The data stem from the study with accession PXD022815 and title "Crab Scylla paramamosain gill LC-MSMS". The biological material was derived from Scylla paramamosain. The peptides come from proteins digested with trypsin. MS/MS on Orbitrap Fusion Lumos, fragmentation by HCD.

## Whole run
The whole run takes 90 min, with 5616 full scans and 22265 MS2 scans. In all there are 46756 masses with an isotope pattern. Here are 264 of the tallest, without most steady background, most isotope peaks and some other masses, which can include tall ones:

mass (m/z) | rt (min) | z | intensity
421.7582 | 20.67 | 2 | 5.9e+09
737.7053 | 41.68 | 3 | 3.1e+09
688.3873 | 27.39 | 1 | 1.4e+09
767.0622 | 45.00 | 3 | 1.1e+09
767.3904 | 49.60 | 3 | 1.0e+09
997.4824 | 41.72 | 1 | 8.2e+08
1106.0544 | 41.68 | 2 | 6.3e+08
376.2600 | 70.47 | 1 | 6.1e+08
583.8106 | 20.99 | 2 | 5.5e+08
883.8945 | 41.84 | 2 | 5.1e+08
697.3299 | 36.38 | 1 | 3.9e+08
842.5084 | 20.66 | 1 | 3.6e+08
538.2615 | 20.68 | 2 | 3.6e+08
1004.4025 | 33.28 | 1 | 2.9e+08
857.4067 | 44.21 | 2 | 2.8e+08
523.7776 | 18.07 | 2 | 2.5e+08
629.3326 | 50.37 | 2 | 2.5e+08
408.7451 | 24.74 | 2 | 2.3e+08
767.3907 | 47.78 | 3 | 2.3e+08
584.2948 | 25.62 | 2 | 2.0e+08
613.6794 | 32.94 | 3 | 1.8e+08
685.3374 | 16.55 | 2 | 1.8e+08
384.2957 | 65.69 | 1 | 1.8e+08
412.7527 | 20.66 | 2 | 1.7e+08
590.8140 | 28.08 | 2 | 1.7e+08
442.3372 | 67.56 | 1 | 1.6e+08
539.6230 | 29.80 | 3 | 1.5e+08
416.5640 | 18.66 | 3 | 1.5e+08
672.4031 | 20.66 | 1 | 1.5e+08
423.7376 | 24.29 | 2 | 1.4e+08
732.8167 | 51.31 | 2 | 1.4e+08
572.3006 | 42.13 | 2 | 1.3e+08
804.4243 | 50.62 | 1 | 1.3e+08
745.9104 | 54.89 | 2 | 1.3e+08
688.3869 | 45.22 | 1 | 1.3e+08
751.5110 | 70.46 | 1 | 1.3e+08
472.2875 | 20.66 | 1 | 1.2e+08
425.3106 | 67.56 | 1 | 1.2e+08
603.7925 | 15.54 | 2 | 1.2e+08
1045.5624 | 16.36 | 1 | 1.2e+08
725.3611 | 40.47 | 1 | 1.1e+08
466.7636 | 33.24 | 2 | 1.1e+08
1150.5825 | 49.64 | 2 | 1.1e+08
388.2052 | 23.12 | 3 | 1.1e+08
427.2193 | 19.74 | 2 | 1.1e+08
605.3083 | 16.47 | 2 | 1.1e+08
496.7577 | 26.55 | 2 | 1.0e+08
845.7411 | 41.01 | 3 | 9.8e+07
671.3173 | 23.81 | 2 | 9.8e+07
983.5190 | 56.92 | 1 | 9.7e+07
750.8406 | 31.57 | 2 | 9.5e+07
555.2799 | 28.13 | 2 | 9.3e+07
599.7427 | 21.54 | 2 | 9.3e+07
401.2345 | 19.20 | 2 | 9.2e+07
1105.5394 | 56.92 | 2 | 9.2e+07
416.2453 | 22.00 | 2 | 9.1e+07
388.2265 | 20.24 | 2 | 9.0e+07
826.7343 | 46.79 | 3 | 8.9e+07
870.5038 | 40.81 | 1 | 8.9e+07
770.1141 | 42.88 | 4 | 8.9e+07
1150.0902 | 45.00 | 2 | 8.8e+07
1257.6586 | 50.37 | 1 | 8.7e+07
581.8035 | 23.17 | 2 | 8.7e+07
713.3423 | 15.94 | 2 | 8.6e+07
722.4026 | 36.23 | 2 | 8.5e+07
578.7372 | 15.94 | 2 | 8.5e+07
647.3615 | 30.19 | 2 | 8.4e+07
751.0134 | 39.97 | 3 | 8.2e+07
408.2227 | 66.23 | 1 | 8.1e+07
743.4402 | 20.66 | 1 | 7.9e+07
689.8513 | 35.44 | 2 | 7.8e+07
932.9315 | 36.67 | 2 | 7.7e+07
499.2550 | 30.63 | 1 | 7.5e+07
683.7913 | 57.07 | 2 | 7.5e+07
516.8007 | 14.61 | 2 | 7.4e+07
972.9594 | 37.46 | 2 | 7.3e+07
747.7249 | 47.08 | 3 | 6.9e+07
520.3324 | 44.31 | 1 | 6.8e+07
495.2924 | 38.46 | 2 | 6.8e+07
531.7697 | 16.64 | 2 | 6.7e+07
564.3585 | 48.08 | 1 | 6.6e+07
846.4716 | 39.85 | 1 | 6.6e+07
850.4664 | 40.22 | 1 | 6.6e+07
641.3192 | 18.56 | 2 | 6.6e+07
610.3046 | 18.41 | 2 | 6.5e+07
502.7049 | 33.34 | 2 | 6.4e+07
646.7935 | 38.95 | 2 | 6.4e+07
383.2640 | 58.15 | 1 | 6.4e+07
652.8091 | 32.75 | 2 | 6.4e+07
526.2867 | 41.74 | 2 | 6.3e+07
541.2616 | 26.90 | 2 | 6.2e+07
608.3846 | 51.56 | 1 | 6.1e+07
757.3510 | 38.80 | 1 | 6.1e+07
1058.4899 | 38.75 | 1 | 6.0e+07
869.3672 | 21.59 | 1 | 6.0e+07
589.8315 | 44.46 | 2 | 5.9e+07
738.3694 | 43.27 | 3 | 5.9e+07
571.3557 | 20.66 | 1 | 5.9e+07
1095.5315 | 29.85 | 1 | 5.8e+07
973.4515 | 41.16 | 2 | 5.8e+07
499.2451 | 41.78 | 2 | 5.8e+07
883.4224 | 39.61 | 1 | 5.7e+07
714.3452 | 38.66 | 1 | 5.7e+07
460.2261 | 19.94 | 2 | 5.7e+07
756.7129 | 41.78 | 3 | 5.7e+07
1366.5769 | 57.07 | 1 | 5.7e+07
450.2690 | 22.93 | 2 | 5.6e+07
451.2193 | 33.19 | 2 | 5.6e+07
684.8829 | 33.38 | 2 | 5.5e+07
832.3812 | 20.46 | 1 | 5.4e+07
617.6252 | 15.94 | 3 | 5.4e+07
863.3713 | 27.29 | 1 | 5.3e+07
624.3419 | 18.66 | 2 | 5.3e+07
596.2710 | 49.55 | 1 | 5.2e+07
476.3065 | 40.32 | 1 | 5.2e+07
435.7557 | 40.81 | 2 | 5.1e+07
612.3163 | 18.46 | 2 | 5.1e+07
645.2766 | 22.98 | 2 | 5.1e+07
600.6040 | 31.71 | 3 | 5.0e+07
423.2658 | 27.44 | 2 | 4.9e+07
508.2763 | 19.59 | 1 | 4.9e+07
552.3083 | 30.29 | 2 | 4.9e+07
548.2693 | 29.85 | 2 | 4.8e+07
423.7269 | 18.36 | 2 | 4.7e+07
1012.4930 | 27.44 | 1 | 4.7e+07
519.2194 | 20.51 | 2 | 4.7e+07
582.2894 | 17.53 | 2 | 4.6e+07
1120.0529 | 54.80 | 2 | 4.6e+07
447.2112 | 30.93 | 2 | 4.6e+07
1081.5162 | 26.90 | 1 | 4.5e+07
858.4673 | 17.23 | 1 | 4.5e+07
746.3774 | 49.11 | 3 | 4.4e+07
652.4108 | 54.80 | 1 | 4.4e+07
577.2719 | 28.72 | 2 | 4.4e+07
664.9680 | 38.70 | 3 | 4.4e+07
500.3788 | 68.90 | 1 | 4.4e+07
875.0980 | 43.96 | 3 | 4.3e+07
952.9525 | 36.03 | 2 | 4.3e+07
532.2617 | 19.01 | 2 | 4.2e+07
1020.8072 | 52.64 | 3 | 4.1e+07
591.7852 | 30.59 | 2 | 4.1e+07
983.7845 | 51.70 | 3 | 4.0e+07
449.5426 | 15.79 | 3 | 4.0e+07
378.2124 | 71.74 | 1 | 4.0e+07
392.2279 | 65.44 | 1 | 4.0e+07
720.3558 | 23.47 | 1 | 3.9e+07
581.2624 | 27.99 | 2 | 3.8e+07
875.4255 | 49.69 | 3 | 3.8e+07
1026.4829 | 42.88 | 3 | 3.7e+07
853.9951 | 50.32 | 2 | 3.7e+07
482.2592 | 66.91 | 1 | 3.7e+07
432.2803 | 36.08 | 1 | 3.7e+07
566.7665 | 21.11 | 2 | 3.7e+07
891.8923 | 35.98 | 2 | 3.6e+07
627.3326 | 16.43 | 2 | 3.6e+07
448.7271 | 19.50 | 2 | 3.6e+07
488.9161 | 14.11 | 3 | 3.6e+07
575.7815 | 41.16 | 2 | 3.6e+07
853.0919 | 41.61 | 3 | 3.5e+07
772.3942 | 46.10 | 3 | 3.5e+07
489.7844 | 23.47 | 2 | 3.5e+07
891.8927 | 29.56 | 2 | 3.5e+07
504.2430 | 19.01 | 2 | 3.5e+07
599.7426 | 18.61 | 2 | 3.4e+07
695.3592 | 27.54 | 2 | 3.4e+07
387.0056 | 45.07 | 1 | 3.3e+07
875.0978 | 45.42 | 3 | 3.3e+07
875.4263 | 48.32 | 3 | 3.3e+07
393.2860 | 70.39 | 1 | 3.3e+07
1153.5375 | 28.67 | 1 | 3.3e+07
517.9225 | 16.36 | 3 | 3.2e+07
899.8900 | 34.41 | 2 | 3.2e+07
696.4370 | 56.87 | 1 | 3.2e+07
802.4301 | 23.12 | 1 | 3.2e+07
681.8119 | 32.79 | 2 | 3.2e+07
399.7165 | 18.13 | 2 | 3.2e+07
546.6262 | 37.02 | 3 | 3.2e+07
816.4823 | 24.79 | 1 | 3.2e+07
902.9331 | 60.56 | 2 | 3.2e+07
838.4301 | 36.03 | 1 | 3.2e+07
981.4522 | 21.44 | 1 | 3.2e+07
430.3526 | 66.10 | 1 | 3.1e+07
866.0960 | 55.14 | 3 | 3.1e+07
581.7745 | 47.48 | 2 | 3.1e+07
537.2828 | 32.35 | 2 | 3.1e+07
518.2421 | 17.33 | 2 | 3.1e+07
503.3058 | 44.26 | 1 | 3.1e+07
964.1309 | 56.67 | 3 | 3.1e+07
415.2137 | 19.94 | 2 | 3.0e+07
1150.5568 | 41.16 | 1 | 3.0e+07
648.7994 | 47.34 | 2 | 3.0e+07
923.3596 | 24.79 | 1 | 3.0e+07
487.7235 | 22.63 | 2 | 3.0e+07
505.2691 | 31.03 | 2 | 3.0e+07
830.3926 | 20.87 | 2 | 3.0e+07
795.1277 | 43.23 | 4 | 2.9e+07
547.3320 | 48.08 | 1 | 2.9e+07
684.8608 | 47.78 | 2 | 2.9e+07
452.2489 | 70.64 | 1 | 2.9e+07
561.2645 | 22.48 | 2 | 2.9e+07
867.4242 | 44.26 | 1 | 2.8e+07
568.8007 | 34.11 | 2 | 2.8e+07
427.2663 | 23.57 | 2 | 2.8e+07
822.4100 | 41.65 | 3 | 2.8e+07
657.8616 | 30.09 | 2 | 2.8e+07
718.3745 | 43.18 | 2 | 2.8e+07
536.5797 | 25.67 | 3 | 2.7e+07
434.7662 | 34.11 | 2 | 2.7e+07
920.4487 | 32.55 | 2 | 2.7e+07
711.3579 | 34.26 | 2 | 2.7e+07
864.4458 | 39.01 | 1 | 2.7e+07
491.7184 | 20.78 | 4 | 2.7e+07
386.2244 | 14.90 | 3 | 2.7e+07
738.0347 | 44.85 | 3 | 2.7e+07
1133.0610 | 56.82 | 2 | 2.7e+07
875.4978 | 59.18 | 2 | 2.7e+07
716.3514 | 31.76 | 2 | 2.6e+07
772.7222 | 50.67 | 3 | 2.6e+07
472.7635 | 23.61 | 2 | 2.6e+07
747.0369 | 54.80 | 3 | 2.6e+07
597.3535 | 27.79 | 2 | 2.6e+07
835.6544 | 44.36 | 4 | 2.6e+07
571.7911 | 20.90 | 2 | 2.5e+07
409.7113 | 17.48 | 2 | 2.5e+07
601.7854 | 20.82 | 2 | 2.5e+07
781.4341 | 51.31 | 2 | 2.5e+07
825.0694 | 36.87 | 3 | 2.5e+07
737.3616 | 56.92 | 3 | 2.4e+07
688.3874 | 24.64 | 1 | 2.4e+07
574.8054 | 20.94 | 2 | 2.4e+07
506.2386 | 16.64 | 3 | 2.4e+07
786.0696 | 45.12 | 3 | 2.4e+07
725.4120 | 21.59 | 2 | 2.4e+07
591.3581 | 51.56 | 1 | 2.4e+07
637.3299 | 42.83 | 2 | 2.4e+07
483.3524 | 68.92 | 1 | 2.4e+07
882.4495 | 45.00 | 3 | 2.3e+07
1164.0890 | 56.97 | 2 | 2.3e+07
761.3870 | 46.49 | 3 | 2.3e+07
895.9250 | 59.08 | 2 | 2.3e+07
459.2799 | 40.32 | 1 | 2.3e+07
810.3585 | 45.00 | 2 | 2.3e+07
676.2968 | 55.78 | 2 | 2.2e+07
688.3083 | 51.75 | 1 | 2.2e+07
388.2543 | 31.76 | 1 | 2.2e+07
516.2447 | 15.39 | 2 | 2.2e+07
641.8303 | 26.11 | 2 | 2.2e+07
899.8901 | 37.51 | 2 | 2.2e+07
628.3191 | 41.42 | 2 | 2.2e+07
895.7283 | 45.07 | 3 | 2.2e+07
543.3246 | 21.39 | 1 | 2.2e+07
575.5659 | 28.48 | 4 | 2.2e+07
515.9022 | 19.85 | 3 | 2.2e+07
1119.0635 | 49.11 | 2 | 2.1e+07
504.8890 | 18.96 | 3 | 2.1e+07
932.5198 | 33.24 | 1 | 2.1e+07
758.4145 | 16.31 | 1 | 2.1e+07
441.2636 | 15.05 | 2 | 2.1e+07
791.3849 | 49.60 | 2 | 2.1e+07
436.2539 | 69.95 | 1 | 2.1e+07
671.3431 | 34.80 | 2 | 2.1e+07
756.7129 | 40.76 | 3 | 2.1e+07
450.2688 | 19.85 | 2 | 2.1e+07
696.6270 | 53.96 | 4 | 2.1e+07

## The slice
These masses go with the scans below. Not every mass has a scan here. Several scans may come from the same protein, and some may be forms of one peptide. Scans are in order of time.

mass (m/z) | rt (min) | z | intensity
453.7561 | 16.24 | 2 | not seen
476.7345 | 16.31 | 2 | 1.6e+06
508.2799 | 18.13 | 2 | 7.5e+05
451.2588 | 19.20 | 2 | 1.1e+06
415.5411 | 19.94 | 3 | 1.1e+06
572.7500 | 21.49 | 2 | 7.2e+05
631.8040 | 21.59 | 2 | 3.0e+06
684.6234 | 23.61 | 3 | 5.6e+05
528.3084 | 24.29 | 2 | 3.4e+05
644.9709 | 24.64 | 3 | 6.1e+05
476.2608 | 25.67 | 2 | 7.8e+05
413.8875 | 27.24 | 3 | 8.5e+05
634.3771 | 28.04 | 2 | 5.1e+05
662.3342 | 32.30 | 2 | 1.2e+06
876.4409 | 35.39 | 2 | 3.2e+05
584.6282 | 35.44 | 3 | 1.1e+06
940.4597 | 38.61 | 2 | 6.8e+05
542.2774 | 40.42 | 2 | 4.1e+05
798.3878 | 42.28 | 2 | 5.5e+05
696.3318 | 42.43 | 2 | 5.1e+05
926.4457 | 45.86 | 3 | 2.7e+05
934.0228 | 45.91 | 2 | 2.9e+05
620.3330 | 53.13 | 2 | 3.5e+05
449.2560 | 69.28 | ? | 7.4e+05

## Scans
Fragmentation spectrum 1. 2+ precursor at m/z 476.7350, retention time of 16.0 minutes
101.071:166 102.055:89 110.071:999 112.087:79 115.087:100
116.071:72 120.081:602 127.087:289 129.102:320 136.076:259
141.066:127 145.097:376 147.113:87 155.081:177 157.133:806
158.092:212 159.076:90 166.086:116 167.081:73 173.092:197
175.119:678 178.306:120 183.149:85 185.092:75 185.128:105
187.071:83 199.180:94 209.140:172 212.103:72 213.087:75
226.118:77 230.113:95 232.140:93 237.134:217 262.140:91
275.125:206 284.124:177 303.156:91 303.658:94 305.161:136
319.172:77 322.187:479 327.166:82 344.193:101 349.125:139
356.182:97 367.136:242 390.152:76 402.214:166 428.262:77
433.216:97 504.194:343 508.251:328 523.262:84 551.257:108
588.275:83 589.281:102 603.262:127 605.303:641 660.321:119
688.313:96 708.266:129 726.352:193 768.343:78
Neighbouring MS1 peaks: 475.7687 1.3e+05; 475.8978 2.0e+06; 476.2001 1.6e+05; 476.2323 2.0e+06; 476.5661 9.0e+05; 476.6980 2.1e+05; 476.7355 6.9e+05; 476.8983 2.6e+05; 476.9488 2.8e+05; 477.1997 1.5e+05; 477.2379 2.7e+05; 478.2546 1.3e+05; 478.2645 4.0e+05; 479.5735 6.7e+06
Best match: no reliable match

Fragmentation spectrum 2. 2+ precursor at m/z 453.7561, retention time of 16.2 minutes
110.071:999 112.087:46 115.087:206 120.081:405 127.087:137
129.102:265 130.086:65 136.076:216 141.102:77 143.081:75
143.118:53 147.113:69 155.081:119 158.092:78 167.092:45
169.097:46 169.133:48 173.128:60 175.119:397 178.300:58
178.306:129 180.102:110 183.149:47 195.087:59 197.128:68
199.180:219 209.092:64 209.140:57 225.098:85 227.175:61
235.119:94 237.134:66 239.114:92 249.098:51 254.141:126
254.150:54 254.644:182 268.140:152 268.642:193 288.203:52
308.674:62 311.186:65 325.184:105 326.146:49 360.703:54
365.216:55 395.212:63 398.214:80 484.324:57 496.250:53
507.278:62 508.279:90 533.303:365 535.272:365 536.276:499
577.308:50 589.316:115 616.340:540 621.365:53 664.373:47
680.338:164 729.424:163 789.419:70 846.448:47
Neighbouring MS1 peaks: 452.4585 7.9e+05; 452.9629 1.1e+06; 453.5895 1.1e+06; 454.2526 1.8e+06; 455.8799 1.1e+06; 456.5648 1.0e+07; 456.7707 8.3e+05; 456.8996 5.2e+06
Best match: ILM[+15.9949]GSTIR (0.98)
Fragment annotation: 175.119 y1 | 288.203 y2 | 533.303 y5 | 680.338 y6 | 227.175 b2 | 158.092 y1-NH3 | 616.340 y6-CH4SO | 729.424 y7-CH4SO | 199.180 a2 | 112.087 immonium R-NH3

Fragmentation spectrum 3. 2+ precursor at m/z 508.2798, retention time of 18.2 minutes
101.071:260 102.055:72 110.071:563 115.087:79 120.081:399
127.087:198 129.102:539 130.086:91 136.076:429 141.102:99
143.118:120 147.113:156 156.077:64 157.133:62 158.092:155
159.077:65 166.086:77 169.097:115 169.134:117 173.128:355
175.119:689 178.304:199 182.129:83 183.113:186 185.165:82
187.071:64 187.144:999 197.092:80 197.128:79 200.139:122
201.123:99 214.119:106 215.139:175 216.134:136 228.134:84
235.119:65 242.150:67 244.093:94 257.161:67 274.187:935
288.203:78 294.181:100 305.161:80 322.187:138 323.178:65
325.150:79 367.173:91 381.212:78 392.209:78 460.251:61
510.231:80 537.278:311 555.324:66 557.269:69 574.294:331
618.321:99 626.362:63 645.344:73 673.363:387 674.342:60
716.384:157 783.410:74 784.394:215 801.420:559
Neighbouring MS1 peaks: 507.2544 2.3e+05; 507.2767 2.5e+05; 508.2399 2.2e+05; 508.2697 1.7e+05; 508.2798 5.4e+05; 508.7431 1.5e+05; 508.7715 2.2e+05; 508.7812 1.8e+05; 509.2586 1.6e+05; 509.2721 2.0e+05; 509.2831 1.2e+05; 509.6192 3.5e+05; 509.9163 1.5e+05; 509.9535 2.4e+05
Best match: TLQVNADVR (0.99)
Fragment annotation: 175.119 y1 | 274.187 y2 | 460.251 y4 | 574.294 y5 | 673.363 y6 | 801.420 y7 | 215.139 b2 | 158.092 y1-NH3 | 257.161 y2-NH3 | 557.269 y5-NH3 | 783.410 y7-H2O | 784.394 y7-NH3 | 392.209 y7-H2O^2 | 197.128 b2-H2O | 187.144 a2 | 159.077 int AD-CO | 187.071 int AD | 200.139 int QV-CO | 214.119 int VN | 228.134 int QV | 242.150 int LQ | 101.071 immonium Q

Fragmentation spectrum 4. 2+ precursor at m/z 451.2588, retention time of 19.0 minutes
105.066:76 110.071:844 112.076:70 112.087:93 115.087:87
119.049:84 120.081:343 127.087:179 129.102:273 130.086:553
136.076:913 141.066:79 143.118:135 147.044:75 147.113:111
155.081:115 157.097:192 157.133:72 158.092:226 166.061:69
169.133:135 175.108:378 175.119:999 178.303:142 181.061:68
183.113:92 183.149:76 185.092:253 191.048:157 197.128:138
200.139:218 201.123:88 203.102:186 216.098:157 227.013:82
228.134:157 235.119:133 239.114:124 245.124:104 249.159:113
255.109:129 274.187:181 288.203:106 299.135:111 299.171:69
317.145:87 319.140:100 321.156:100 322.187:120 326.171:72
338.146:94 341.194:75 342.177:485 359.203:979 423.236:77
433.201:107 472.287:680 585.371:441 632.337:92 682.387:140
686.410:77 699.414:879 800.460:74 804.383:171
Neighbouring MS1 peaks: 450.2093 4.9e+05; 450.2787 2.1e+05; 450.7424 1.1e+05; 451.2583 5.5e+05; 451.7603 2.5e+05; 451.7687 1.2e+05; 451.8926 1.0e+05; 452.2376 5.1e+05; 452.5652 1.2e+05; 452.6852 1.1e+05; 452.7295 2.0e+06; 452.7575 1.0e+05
Best match: SGATLLSPR (0.80)
Fragment annotation: 175.119 y1 | 359.203 y3 | 472.287 y4 | 585.371 y5 | 216.098 b3 | 317.145 b4 | 158.092 y1-NH3 | 341.194 y3-H2O | 342.177 y3-NH3 | 228.134 y4-NH3^2 | 299.135 b4-H2O | 112.087 immonium R-NH3

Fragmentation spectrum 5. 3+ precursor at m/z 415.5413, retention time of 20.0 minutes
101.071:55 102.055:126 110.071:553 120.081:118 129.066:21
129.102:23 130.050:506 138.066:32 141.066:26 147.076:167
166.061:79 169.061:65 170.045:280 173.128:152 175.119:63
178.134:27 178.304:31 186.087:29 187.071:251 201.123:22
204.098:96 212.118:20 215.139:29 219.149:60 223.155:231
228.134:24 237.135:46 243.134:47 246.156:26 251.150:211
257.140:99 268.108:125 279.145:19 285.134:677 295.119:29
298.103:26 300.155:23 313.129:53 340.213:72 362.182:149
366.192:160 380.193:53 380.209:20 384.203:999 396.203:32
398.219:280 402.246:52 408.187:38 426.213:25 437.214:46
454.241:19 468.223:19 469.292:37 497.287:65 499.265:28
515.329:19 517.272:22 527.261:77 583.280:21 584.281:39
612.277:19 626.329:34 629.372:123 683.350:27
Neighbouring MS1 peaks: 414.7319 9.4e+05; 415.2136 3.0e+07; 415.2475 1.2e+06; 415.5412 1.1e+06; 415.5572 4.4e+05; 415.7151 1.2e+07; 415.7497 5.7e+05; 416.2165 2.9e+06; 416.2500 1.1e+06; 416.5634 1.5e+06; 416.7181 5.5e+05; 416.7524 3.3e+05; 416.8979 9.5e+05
Best match: unidentified

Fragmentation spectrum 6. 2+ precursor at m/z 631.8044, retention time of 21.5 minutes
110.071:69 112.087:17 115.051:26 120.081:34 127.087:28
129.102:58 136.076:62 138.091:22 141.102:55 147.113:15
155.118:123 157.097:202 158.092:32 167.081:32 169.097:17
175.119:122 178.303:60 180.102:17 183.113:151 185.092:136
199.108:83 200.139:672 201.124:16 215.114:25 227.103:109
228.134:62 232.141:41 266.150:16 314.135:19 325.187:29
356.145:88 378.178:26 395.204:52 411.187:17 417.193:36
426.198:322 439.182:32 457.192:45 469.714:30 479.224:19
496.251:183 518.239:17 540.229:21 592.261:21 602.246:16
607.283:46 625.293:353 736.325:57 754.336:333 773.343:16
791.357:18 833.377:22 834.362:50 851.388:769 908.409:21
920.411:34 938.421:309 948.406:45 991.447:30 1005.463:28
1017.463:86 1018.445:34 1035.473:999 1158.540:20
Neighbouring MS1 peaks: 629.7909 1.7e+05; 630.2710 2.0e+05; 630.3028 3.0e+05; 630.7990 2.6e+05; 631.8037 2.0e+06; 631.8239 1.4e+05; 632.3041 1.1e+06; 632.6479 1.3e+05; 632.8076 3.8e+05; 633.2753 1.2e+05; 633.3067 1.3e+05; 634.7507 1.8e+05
Best match: NLPSPEETYGR (0.99)
Fragment annotation: 175.119 y1 | 232.141 y2 | 395.204 y3 | 496.251 y4 | 625.293 y5 | 754.336 y6 | 851.388 y7 | 426.198 y7^2 | 938.421 y8 | 469.714 y8^2 | 1035.473 y9 | 518.239 y9^2 | 228.134 b2 | 325.187 b3 | 158.092 y1-NH3 | 215.114 y2-NH3 | 378.178 y3-NH3 | 479.224 y4-NH3 | 607.283 y5-H2O | 736.325 y6-H2O | 833.377 y7-H2O | 834.362 y7-NH3 | 417.193 y7-H2O^2 | 920.411 y8-H2O | 1017.463 y9-H2O | 1018.445 y9-NH3 | 200.139 a2 | 157.097 int PS-CO | 167.081 int PS-H2O | 185.092 int PS | 199.108 int PE-CO | 227.103 int PE | 314.135 int SPE | 356.145 int PEE | 411.187 int PSPE | 457.192 int PEET | 540.229 int PSPEE | 112.087 immonium R-NH3 | 136.076 immonium Y

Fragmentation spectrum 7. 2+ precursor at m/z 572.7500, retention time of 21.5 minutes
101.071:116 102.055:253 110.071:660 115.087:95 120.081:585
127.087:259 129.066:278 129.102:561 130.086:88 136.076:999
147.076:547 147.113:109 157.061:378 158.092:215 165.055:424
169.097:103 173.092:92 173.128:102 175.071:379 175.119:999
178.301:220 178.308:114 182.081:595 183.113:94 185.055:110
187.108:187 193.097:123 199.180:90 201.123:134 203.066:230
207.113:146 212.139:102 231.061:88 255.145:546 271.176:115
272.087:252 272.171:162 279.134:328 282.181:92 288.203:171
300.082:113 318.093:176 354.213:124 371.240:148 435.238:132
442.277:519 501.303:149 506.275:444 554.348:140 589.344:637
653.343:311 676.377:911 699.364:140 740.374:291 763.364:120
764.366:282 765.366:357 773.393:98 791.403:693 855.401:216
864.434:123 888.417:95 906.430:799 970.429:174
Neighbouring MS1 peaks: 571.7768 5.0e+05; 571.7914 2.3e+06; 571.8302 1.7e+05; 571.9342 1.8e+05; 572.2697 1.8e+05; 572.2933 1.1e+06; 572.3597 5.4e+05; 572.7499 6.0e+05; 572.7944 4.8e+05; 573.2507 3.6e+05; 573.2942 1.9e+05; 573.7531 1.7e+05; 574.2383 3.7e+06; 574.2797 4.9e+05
Best match: SSDDSFAM[+15.9949]IR (0.99)
Fragment annotation: 175.119 y1 | 288.203 y2 | 435.238 y3 | 506.275 y4 | 653.343 y5 | 740.374 y6 | 855.401 y7 | 970.429 y8 | 175.071 b2 | 158.092 y1-NH3 | 271.176 y2-NH3 | 371.240 y3-CH4SO | 442.277 y4-CH4SO | 589.344 y5-CH4SO | 676.377 y6-CH4SO | 791.403 y7-CH4SO | 906.430 y8-CH4SO | 157.061 b2-H2O | 272.087 b3-H2O | 147.076 a2 | 300.082 int SDD-H2O | 318.093 int SDD | 120.081 immonium F

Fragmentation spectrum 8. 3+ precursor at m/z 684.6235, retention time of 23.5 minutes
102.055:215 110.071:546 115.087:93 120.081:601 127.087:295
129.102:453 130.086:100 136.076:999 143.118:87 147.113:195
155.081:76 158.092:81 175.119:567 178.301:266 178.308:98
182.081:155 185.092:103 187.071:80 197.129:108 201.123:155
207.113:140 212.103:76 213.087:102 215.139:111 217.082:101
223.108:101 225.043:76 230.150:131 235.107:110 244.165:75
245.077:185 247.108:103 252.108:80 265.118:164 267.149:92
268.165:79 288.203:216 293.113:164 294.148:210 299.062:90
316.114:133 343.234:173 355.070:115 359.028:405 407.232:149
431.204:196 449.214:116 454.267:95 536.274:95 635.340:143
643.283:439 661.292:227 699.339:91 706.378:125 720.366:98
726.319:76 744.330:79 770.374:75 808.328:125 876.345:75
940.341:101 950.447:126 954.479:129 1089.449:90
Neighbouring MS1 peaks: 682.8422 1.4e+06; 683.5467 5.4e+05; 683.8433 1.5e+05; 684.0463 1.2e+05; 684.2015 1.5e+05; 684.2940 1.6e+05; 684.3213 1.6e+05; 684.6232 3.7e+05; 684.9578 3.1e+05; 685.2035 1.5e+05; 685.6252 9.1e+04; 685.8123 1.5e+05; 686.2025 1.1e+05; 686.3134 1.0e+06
Best match: EYRPDM[+15.9949]TEDEAYELM[+15.9949]K (0.99)
Fragment annotation: 147.113 y1 | 294.148 y2 | 407.232 y3 | 536.274 y4 | 699.339 y5 | 770.374 y6 | 293.113 b2 | 449.214 b3 | 661.292 b5 | 808.328 b6 | 129.102 y1-H2O | 130.086 y1-NH3 | 230.150 y2-CH4SO | 343.234 y3-CH4SO | 635.340 y5-CH4SO | 706.378 y6-CH4SO | 950.447 y8-CH4SO | 431.204 b3-H2O | 643.283 b5-H2O | 744.330 b6-CH4SO | 1089.449 b9-CH4SO | 102.055 a1 | 265.118 a2 | 316.114 int DEA | 136.076 immonium Y

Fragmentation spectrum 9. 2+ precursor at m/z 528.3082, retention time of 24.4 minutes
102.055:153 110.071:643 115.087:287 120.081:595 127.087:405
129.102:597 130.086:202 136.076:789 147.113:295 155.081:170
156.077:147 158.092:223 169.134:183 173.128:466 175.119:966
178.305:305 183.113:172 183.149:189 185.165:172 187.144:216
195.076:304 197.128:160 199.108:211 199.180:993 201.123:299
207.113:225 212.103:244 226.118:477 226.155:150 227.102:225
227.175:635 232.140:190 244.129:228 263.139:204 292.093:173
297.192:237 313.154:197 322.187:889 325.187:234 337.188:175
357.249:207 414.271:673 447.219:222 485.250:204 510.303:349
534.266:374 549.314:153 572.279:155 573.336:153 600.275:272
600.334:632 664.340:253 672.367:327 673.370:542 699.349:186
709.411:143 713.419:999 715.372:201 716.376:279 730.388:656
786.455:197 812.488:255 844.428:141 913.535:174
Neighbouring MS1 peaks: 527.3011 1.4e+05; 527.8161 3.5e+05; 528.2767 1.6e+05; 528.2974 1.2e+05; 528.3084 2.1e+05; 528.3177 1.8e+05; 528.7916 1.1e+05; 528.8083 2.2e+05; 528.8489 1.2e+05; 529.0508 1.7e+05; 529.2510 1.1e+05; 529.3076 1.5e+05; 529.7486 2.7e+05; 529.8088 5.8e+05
Best match: AATVIADGPLK (0.99)
Fragment annotation: 147.113 y1 | 357.249 y3 | 414.271 y4 | 600.334 y6 | 713.419 y7 | 812.488 y8 | 913.535 y9 | 244.129 b3 | 129.102 y1-H2O | 130.086 y1-NH3 | 226.118 b3-H2O | 325.187 b4-H2O | 115.087 a2

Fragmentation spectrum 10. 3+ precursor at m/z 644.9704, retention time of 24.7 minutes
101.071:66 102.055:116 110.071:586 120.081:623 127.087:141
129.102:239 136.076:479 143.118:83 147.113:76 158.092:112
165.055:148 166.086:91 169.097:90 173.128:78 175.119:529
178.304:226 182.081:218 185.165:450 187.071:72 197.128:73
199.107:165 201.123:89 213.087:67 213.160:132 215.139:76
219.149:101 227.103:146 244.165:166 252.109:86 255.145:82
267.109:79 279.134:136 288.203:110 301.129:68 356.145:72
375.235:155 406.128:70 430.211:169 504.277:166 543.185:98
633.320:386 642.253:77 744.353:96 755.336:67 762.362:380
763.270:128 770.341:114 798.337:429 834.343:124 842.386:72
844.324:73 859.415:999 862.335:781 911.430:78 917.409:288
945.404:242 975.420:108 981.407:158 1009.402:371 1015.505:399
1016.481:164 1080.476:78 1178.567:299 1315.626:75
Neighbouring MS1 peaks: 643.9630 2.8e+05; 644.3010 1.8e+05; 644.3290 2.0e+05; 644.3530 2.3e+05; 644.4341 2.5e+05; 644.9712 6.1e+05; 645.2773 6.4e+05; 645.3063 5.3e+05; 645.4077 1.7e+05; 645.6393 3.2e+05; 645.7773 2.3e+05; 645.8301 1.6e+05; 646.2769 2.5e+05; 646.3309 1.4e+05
Best match: LVM[+15.9949]EEHYGVPEEESIR (0.99)
Fragment annotation: 175.119 y1 | 288.203 y2 | 375.235 y3 | 504.277 y4 | 633.320 y5 | 762.362 y6 | 859.415 y7 | 430.211 y7^2 | 1015.505 y9 | 1178.567 y10 | 1315.626 y11 | 213.160 b2 | 755.336 b6 | 975.420 b8 | 158.092 y1-NH3 | 744.353 y6-H2O | 842.386 y7-NH3 | 911.430 b8-CH4SO | 185.165 a2 | 173.128 int SI-CO | 197.128 int VP | 199.107 int PE-CO | 201.123 int SI | 227.103 int PE | 267.109 int EH | 301.129 int HY | 356.145 int PEE | 406.128 int M[+15.9949]EE | 543.185 int M[+15.9949]EEH | 102.055 immonium E | 110.071 immonium H | 136.076 immonium Y

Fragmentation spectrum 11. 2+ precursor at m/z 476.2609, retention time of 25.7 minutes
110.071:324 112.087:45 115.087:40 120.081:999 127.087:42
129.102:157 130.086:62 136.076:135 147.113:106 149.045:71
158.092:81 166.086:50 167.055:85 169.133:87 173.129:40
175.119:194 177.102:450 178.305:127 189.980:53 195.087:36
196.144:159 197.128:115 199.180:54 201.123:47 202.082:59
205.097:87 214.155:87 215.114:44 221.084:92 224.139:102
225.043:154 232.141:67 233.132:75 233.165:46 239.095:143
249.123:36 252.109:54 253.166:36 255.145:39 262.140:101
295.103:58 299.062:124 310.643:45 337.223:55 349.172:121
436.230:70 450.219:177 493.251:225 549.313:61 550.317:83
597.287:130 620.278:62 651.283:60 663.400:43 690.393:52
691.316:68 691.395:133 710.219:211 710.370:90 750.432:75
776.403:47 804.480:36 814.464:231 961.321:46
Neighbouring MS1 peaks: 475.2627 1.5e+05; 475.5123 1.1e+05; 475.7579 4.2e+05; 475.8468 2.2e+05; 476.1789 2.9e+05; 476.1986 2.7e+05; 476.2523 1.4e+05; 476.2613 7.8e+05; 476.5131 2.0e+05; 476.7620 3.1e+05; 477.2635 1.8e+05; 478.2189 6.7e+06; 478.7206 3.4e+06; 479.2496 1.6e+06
Best match: QLLFTSDK (0.99)
Fragment annotation: 147.113 y1 | 262.140 y2 | 349.172 y3 | 450.219 y4 | 597.287 y5 | 710.370 y6 | 129.102 y1-H2O | 130.086 y1-NH3 | 224.139 b2-H2O | 337.223 b3-H2O | 214.155 a2 | 120.081 immonium F

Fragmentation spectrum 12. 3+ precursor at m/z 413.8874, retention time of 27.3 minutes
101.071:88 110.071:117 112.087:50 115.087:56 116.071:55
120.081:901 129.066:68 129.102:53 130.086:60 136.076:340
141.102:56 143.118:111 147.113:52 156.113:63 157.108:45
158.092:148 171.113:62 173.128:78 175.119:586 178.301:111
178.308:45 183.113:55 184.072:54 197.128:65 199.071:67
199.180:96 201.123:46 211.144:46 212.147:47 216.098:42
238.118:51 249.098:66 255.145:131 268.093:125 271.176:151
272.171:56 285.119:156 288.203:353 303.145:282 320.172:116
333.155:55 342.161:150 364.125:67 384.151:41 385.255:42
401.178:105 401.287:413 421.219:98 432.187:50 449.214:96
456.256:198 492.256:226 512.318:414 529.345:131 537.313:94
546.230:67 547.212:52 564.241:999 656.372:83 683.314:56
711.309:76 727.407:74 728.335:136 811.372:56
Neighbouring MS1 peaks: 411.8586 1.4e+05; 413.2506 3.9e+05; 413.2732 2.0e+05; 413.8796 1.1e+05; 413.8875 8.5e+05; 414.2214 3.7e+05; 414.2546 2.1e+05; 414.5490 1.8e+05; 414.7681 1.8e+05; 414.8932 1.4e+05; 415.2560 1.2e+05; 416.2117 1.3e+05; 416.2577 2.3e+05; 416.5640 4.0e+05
Best match: YREDFQLLR (0.99)
Fragment annotation: 175.119 y1 | 288.203 y2 | 401.287 y3 | 529.345 y4 | 320.172 b2 | 449.214 b3 | 564.241 b4 | 711.309 b5 | 157.108 y1-H2O | 158.092 y1-NH3 | 271.176 y2-NH3 | 512.318 y4-NH3 | 303.145 b2-NH3 | 432.187 b3-NH3 | 546.230 b4-H2O | 547.212 b4-NH3 | 421.219 a3 | 683.314 a5 | 401.178 int RED | 101.071 immonium Q | 112.087 immonium R-NH3 | 120.081 immonium F | 136.076 immonium Y

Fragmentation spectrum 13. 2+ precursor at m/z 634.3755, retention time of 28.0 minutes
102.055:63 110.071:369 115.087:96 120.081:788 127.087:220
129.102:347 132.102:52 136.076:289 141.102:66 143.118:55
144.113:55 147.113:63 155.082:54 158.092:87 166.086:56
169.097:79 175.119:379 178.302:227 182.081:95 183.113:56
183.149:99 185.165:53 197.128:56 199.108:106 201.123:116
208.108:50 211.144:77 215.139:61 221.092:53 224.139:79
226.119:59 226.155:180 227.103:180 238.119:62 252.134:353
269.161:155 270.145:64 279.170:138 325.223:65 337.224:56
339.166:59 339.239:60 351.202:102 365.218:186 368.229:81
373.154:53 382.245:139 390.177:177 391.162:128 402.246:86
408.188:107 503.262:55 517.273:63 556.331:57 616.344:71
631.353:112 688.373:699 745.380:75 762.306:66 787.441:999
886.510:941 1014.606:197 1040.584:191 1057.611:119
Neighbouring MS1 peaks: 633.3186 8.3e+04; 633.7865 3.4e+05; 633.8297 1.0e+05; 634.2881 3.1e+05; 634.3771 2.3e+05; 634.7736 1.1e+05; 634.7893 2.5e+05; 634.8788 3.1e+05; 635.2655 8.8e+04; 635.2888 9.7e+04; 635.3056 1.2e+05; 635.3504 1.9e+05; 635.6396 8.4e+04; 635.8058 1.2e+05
Best match: LPK[+43.0058]VVGGQSLAR (0.80); else [+43.0058]-LPKVVGGQSLAR (0.10)
The fragments leave the site open.
Fragment annotation (first sequence): 175.119 y1 | 631.353 y6 | 688.373 y7 | 787.441 y8 | 886.510 y9 | 1057.611 y10 | 211.144 b2 | 382.245 b3 | 158.092 y1-NH3 | 1040.584 y10-NH3 | 365.218 b3-NH3 | 183.149 a2 | 368.229 int PK[+43.0058]V

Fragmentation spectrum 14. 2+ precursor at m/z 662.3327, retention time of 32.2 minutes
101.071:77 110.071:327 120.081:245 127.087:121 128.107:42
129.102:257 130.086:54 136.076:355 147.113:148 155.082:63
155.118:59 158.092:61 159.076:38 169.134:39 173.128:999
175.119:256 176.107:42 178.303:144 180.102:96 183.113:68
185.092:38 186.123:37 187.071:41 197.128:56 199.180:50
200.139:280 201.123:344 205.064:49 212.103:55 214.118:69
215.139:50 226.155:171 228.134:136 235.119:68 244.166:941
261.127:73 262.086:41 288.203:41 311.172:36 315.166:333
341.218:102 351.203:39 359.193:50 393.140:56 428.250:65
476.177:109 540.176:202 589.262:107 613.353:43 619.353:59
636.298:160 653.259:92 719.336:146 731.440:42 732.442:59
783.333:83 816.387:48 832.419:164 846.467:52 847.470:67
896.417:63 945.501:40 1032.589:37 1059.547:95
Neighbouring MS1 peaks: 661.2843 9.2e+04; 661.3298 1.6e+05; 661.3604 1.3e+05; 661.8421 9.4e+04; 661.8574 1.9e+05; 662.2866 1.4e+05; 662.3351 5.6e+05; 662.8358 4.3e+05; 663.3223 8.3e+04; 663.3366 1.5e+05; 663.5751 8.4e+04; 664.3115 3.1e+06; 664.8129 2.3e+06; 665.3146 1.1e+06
Best match: TVNLLM[+15.9949]GGYDPK (0.99)
Fragment annotation: 147.113 y1 | 244.166 y2 | 359.193 y3 | 636.298 y6 | 783.333 y7 | 896.417 y8 | 201.123 b2 | 315.166 b3 | 428.250 b4 | 129.102 y1-H2O | 130.086 y1-NH3 | 226.155 y2-H2O | 719.336 y7-CH4SO | 832.419 y8-CH4SO | 945.501 y9-CH4SO | 1059.547 y10-CH4SO | 183.113 b2-H2O | 173.128 a2 | 186.123 int VN-CO | 200.139 int NL-CO | 205.064 int M[+15.9949]G | 214.118 int VN | 228.134 int NL | 261.127 int LM[+15.9949] | 262.086 int M[+15.9949]GG | 341.218 int NLL | 393.140 int GGYD | 136.076 immonium Y

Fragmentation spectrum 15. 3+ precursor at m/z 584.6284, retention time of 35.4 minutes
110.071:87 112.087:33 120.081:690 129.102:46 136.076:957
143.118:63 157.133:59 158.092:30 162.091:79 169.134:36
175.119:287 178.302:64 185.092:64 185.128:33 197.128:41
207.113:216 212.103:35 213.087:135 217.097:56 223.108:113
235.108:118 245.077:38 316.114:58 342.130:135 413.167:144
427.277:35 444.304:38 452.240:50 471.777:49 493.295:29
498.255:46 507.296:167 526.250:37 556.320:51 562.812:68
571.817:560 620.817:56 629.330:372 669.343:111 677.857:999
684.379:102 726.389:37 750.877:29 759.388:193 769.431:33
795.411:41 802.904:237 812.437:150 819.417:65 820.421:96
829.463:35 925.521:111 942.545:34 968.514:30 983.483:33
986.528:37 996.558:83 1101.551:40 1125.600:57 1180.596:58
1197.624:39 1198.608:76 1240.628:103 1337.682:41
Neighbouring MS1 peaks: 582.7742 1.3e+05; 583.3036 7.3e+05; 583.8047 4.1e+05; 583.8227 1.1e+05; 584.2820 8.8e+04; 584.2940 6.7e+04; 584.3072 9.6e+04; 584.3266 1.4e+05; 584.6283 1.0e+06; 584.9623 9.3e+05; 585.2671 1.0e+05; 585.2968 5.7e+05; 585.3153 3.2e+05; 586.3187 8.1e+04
Best match: FSYPDEALQQELRR (0.99)
Fragment annotation: 175.119 y1 | 444.304 y3 | 829.463 y6 | 942.545 y7 | 471.777 y7^2 | 507.296 y8^2 | 571.817 y9^2 | 629.330 y10^2 | 677.857 y11^2 | 452.240 y11^3 | 759.388 y12^2 | 802.904 y13^2 | 235.108 b2 | 158.092 y1-NH3 | 427.277 y3-NH3 | 556.320 y4-NH3 | 684.379 y5-NH3 | 812.437 y6-NH3 | 925.521 y7-NH3 | 996.558 y8-NH3 | 1125.600 y9-NH3 | 562.812 y9-H2O^2 | 1240.628 y10-NH3 | 620.817 y10-NH3^2 | 1337.682 y11-NH3 | 669.343 y11-NH3^2 | 750.877 y12-NH3^2 | 217.097 b2-H2O | 207.113 a2 | 157.133 int AL-CO | 185.092 int PD-CO | 185.128 int AL | 213.087 int PD | 245.077 int DE | 316.114 int DEA | 342.130 int PDE | 413.167 int PDEA | 526.250 int PDEAL | 112.087 immonium R-NH3 | 120.081 immonium F | 136.076 immonium Y

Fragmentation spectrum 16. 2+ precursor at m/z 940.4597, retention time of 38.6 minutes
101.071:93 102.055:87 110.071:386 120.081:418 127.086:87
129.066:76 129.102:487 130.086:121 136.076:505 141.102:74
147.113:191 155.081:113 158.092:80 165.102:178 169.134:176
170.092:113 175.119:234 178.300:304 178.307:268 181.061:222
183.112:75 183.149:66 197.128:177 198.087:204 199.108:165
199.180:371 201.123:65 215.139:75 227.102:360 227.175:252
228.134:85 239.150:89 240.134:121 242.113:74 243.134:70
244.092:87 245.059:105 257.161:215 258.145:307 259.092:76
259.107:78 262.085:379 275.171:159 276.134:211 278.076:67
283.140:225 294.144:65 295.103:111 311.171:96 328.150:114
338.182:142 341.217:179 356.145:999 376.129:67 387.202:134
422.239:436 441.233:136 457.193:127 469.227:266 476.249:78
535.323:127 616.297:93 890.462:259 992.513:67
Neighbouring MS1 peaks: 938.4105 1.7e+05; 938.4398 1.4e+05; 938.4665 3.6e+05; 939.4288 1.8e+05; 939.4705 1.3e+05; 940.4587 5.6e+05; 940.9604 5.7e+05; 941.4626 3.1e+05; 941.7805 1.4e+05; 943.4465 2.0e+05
Best match: LLNM[+15.9949]NEGTTPEEIFQK (0.90)
Fragment annotation: 147.113 y1 | 275.171 y2 | 422.239 y3 | 535.323 y4 | 890.462 y7 | 227.175 b2 | 341.217 b3 | 129.102 y1-H2O | 130.086 y1-NH3 | 257.161 y2-H2O | 258.145 y2-NH3 | 199.180 a2 | 328.150 int TPE | 356.145 int PEE | 376.129 int NM[+15.9949]N | 457.193 int TPEE | 469.227 int PEEI | 616.297 int PEEIF | 101.071 immonium Q | 102.055 immonium E | 120.081 immonium F

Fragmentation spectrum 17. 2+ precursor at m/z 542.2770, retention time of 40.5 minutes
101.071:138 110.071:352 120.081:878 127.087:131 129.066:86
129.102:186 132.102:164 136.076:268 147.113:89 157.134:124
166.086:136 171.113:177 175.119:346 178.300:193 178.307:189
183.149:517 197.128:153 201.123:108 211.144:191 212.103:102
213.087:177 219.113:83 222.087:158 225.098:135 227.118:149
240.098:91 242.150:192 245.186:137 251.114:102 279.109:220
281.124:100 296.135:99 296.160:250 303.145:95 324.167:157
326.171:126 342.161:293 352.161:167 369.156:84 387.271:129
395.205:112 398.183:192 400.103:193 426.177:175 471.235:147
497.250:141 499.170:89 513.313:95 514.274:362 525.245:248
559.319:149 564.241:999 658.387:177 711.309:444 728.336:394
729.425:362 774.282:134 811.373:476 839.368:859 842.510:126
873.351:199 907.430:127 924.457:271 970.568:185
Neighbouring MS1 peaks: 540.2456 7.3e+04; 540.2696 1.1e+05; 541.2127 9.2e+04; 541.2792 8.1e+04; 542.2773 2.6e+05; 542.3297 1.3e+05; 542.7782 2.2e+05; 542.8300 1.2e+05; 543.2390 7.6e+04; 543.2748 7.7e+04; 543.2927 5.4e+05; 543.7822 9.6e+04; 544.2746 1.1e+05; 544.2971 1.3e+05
Compared with scan 12, the neutral mass is about 156.10 Da lighter. Shared peaks include that scan's b4 and b5. Moved by the same mass: scan 12's y2 to 132.102 (y1 here), y3 to 245.186 (y2 here).
Best match: YREDFQLL (0.95)
Fragment annotation: 132.102 y1 | 245.186 y2 | 564.241 b4 | 711.309 b5 | 839.368 b6 | 303.145 b2-NH3 | 811.373 a6 | 101.071 immonium Q | 120.081 immonium F | 136.076 immonium Y

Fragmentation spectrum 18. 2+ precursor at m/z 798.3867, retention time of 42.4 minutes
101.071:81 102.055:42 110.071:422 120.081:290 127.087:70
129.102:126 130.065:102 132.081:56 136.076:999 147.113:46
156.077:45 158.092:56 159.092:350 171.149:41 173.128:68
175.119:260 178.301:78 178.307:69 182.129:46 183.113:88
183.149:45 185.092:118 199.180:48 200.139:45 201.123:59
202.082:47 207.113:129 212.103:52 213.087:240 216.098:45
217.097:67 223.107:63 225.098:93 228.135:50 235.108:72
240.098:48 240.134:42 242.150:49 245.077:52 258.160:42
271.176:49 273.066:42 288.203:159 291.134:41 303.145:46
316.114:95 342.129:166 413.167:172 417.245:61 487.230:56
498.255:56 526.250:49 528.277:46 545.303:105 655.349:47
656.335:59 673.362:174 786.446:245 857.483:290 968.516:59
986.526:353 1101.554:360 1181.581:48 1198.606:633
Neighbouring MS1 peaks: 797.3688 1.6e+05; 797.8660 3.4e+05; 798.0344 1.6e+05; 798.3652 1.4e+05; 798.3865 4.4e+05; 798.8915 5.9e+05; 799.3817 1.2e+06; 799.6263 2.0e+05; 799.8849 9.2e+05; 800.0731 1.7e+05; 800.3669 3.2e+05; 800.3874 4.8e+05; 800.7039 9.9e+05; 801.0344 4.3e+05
Relative to scan 15, this peptide measures about 156.10 Da lighter. Recurring here: that scan's b2 and y1. Shifted by that mass: scan 15's y3 to 288.203 (y2 here), y6 to 673.362 (y5 here), y7 to 786.446 (y6 here).
Best match: FSYPDEALQQELR (0.99)
Fragment annotation: 175.119 y1 | 288.203 y2 | 417.245 y3 | 545.303 y4 | 673.362 y5 | 786.446 y6 | 857.483 y7 | 986.526 y8 | 1101.554 y9 | 1198.606 y10 | 235.108 b2 | 158.092 y1-NH3 | 271.176 y2-NH3 | 528.277 y4-NH3 | 655.349 y5-H2O | 656.335 y5-NH3 | 968.516 y8-H2O | 1181.581 y10-NH3 | 217.097 b2-H2O | 207.113 a2 | 185.092 int PD-CO | 213.087 int PD | 242.150 int LQ | 245.077 int DE | 316.114 int DEA | 342.129 int PDE | 413.167 int PDEA | 526.250 int PDEAL | 101.071 immonium Q | 102.055 immonium E | 120.081 immonium F | 136.076 immonium Y

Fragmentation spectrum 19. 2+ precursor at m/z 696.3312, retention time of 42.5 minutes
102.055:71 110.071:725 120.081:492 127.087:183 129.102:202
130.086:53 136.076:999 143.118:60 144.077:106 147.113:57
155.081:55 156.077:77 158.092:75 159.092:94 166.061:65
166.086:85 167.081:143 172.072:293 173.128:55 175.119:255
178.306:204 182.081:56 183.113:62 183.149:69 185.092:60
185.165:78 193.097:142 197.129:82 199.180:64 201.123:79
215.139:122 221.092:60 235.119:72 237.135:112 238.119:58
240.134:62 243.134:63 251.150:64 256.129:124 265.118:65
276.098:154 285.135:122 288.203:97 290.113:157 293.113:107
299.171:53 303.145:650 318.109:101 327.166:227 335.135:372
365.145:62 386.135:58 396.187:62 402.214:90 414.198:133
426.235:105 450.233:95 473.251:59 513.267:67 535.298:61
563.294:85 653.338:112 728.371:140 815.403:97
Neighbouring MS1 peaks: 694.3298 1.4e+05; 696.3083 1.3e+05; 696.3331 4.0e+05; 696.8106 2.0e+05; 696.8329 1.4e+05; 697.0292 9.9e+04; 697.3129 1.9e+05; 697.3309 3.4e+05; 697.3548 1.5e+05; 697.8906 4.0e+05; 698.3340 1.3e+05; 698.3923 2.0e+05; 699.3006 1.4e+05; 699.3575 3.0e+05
Best match: NGYELSPSAAVHF (0.99)
Fragment annotation: 166.086 y1 | 303.145 y2 | 402.214 y3 | 473.251 y4 | 728.371 y7 | 815.403 y8 | 172.072 b2 | 335.135 b3 | 285.135 y2-H2O | 318.109 b3-NH3 | 144.077 a2 | 167.081 int SP-H2O | 173.128 int LS-CO | 183.113 int LS-H2O | 185.092 int SP | 193.097 int GY-CO | 201.123 int LS | 215.139 int EL-CO | 221.092 int GY | 237.135 int VH | 238.119 int PSA-H2O | 243.134 int EL | 256.129 int PSA | 265.118 int YE-CO | 293.113 int YE | 327.166 int PSAA | 426.235 int PSAAV | 563.294 int PSAAVH | 102.055 immonium E | 110.071 immonium H | 120.081 immonium F | 136.076 immonium Y

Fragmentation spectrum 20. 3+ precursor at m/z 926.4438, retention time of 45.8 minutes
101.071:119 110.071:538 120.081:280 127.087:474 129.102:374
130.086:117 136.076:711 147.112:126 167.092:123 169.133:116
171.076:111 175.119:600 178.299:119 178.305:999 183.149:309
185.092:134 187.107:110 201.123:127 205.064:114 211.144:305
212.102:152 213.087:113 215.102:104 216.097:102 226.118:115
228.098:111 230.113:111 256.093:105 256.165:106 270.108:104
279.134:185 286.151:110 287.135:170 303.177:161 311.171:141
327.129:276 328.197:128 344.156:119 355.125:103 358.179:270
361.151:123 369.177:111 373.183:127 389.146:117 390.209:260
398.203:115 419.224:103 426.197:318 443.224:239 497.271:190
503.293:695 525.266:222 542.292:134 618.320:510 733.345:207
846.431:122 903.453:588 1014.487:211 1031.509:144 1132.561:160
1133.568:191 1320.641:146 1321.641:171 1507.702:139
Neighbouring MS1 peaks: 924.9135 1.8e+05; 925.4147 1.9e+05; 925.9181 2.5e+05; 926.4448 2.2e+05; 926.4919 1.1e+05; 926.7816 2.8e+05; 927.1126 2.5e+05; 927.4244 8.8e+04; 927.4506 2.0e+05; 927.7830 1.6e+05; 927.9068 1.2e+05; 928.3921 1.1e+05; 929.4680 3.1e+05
Best match: VDK[+43.0058]GVVPLM[+15.9949]GSEGESTTQGLDDLSQR (0.90)
Fragment annotation: 175.119 y1 | 303.177 y2 | 390.209 y3 | 503.293 y4 | 618.320 y5 | 733.345 y6 | 846.431 y7 | 903.453 y8 | 1031.509 y9 | 1132.561 y10 | 1320.641 y12 | 215.102 b2 | 443.224 b4 | 542.292 b5 | 286.151 y2-NH3 | 373.183 y3-NH3 | 1014.487 y9-NH3 | 369.177 b3-NH3 | 185.092 b3-NH3^2 | 426.197 b4-NH3 | 525.266 b5-NH3 | 187.107 a2 | 183.149 int PL-CO | 201.123 int LS | 205.064 int M[+15.9949]G | 211.144 int PL | 212.102 int TQ-H2O | 216.097 int SQ | 230.113 int TQ | 256.165 int GVV | 287.135 int DK[+43.0058] | 328.197 int K[+43.0058]GV | 344.156 int DK[+43.0058]G | 358.179 int PLM[+15.9949] | 101.071 immonium Q | 1133.568 y10 13C | 1321.641 y12 13C

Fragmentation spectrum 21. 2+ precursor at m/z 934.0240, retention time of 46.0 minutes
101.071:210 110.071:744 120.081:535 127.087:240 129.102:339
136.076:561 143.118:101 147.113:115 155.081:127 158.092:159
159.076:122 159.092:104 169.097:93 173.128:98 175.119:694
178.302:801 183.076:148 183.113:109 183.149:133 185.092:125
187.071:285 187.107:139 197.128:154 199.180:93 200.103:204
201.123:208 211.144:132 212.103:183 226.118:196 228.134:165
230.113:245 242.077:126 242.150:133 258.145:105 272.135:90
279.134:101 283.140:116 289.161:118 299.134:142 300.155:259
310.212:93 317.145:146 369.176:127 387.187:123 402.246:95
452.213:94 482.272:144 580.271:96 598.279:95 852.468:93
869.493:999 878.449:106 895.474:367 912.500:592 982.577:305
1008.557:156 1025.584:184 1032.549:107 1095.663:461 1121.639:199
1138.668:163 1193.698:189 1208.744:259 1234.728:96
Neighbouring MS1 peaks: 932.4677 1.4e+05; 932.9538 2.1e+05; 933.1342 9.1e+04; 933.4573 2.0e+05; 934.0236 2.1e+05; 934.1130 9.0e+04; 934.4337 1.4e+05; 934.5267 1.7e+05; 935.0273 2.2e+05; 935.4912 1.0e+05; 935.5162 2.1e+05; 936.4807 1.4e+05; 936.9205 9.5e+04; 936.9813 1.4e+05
Best match: DALSTQIIIPQK[+43.0058]QVNR (0.70)
Fragment annotation: 175.119 y1 | 289.161 y2 | 912.500 y7 | 1025.584 y8 | 1138.668 y9 | 187.071 b2 | 300.155 b3 | 387.187 b4 | 158.092 y1-NH3 | 272.135 y2-NH3 | 895.474 y7-NH3 | 1008.557 y8-NH3 | 1121.639 y9-NH3 | 1234.728 y10-NH3 | 369.176 b4-H2O | 598.279 b6-H2O | 159.076 a2 | 299.134 int STQ-H2O | 317.145 int STQ | 101.071 immonium Q

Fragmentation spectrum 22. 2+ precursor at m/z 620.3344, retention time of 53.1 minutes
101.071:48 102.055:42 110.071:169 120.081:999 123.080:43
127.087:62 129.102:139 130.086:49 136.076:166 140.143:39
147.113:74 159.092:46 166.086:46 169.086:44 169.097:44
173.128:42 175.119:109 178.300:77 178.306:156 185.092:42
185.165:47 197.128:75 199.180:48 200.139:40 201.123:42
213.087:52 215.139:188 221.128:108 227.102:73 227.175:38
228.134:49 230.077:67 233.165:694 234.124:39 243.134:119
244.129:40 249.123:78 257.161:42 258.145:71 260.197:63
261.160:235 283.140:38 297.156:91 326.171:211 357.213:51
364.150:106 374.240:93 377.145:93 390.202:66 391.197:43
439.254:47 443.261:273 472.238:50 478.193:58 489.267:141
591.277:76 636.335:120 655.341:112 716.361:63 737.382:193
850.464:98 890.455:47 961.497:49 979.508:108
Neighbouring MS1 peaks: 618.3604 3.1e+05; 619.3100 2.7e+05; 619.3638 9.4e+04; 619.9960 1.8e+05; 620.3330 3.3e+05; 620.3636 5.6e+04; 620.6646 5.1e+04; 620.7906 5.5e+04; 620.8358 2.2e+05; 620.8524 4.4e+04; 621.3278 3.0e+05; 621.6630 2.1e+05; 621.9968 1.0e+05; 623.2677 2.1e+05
Best match: FLEITFDNLK (0.99)
Fragment annotation: 147.113 y1 | 260.197 y2 | 374.240 y3 | 489.267 y4 | 636.335 y5 | 737.382 y6 | 850.464 y7 | 979.508 y8 | 261.160 b2 | 390.202 b3 | 129.102 y1-H2O | 130.086 y1-NH3 | 357.213 y3-NH3 | 472.238 y4-NH3 | 961.497 y8-H2O | 233.165 a2 | 197.128 int IT-H2O | 200.139 int NL-CO | 215.139 int IT | 221.128 int TF-CO | 228.134 int NL | 230.077 int DN | 243.134 int LE | 249.123 int TF | 364.150 int TFD | 377.145 int FDN | 478.193 int TFDN | 102.055 immonium E | 120.081 immonium F

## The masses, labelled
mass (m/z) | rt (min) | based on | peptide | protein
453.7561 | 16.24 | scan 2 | ILM[+15.9949]GSTIR | Cyclic nucleotide-binding domain-containing protein (A0AAW0UDY9)
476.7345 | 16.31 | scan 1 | unknown | -
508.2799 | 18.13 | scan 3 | TLQVNADVR | Vacuolar protein-sorting-associated protein 25 (A0AAW0SVA8)
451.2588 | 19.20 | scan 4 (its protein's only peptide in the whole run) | SGATLLSPR (uncertain) | Uncharacterized protein (A0AAW0UN23), if the peptide is right (rests on one peptide)
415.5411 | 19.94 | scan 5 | unknown | -
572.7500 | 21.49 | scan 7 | SSDDSFAM[+15.9949]IR | 3-oxoacid CoA-transferase (A0AAW0SNW3)
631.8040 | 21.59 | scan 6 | NLPSPEETYGR | Rab GDP dissociation inhibitor (A0AAW0UXG0)
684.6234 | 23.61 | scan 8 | EYRPDM[+15.9949]TEDEAYELM[+15.9949]K | Proteasome subunit beta (A0AAW0V606)
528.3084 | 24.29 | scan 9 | AATVIADGPLK | Cyclic nucleotide-binding domain-containing protein (A0AAW0UDY9)
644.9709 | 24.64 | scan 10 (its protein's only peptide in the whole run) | LVM[+15.9949]EEHYGVPEEESIR | Farnesyl pyrophosphate synthase (A0AAW0UJS6) (rests on one peptide)
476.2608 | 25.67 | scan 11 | QLLFTSDK | Fructose-bisphosphate aldolase (A0AAW0UZ95)
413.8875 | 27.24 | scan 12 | YREDFQLLR | Uncharacterized protein (A0AAW0T7B0)
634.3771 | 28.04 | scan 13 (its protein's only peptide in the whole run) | LPK[+43.0058]VVGGQSLAR (site uncertain) | Delta(3,5)-Delta(2,4)-dienoyl-CoA isomerase, mitochondrial (A0AAW0SZT9) (rests on one peptide)
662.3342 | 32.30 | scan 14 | TVNLLM[+15.9949]GGYDPK | Proteasome subunit beta (A0AAW0V606)
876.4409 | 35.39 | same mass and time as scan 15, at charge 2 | FSYPDEALQQELRR | Fructose-bisphosphate aldolase (A0AAW0UZ95)
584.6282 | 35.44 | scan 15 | FSYPDEALQQELRR | Fructose-bisphosphate aldolase (A0AAW0UZ95)
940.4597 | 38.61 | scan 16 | LLNM[+15.9949]NEGTTPEEIFQK | Alcohol acetyltransferase (A0AAW0U1R3)
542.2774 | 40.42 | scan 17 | YREDFQLL | Uncharacterized protein (A0AAW0T7B0)
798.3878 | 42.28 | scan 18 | FSYPDEALQQELR | Fructose-bisphosphate aldolase (A0AAW0UZ95)
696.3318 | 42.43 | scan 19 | NGYELSPSAAVHF | Proteasome subunit beta (A0AAW0V606)
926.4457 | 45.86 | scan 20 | VDK[+43.0058]GVVPLM[+15.9949]GSEGESTTQGLDDLSQR | Fructose-bisphosphate aldolase (A0AAW0UZ95)
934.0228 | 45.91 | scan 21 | DALSTQIIIPQK[+43.0058]QVNR (uncertain) | Rab GDP dissociation inhibitor (A0AAW0UXG0), if the peptide is right
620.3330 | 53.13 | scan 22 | FLEITFDNLK | Alcohol acetyltransferase (A0AAW0U1R3)
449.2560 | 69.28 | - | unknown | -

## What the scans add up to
- Scans 2 and 9: 2 peptides of Cyclic nucleotide-binding domain-containing protein (O3P69_003903, A0AAW0UDY9). These scans cover residues 193-200 and 295-305 of its 340 residues.
- Scans 8, 14 and 19: 3 peptides of Proteasome subunit beta (O3P69_002124, A0AAW0V606). These scans cover residues 121-133, 149-160 and 197-212 of its 252 residues.
- Scans 11, 15, 18 and 20: 4 peptides of Fructose-bisphosphate aldolase (O3P69_001660, A0AAW0UZ95). These scans cover residues 5-18, 61-68 and 109-134 of its 365 residues.
- Scans 12 and 17: 2 peptides of Uncharacterized protein (O3P69_015761, A0AAW0T7B0). These scans cover residues 107-115 of its 389 residues.
- Scans 16 and 22: 2 peptides of Alcohol acetyltransferase (O3P69_013112, A0AAW0U1R3). These scans cover residues 360-375 and 448-457 of its 462 residues.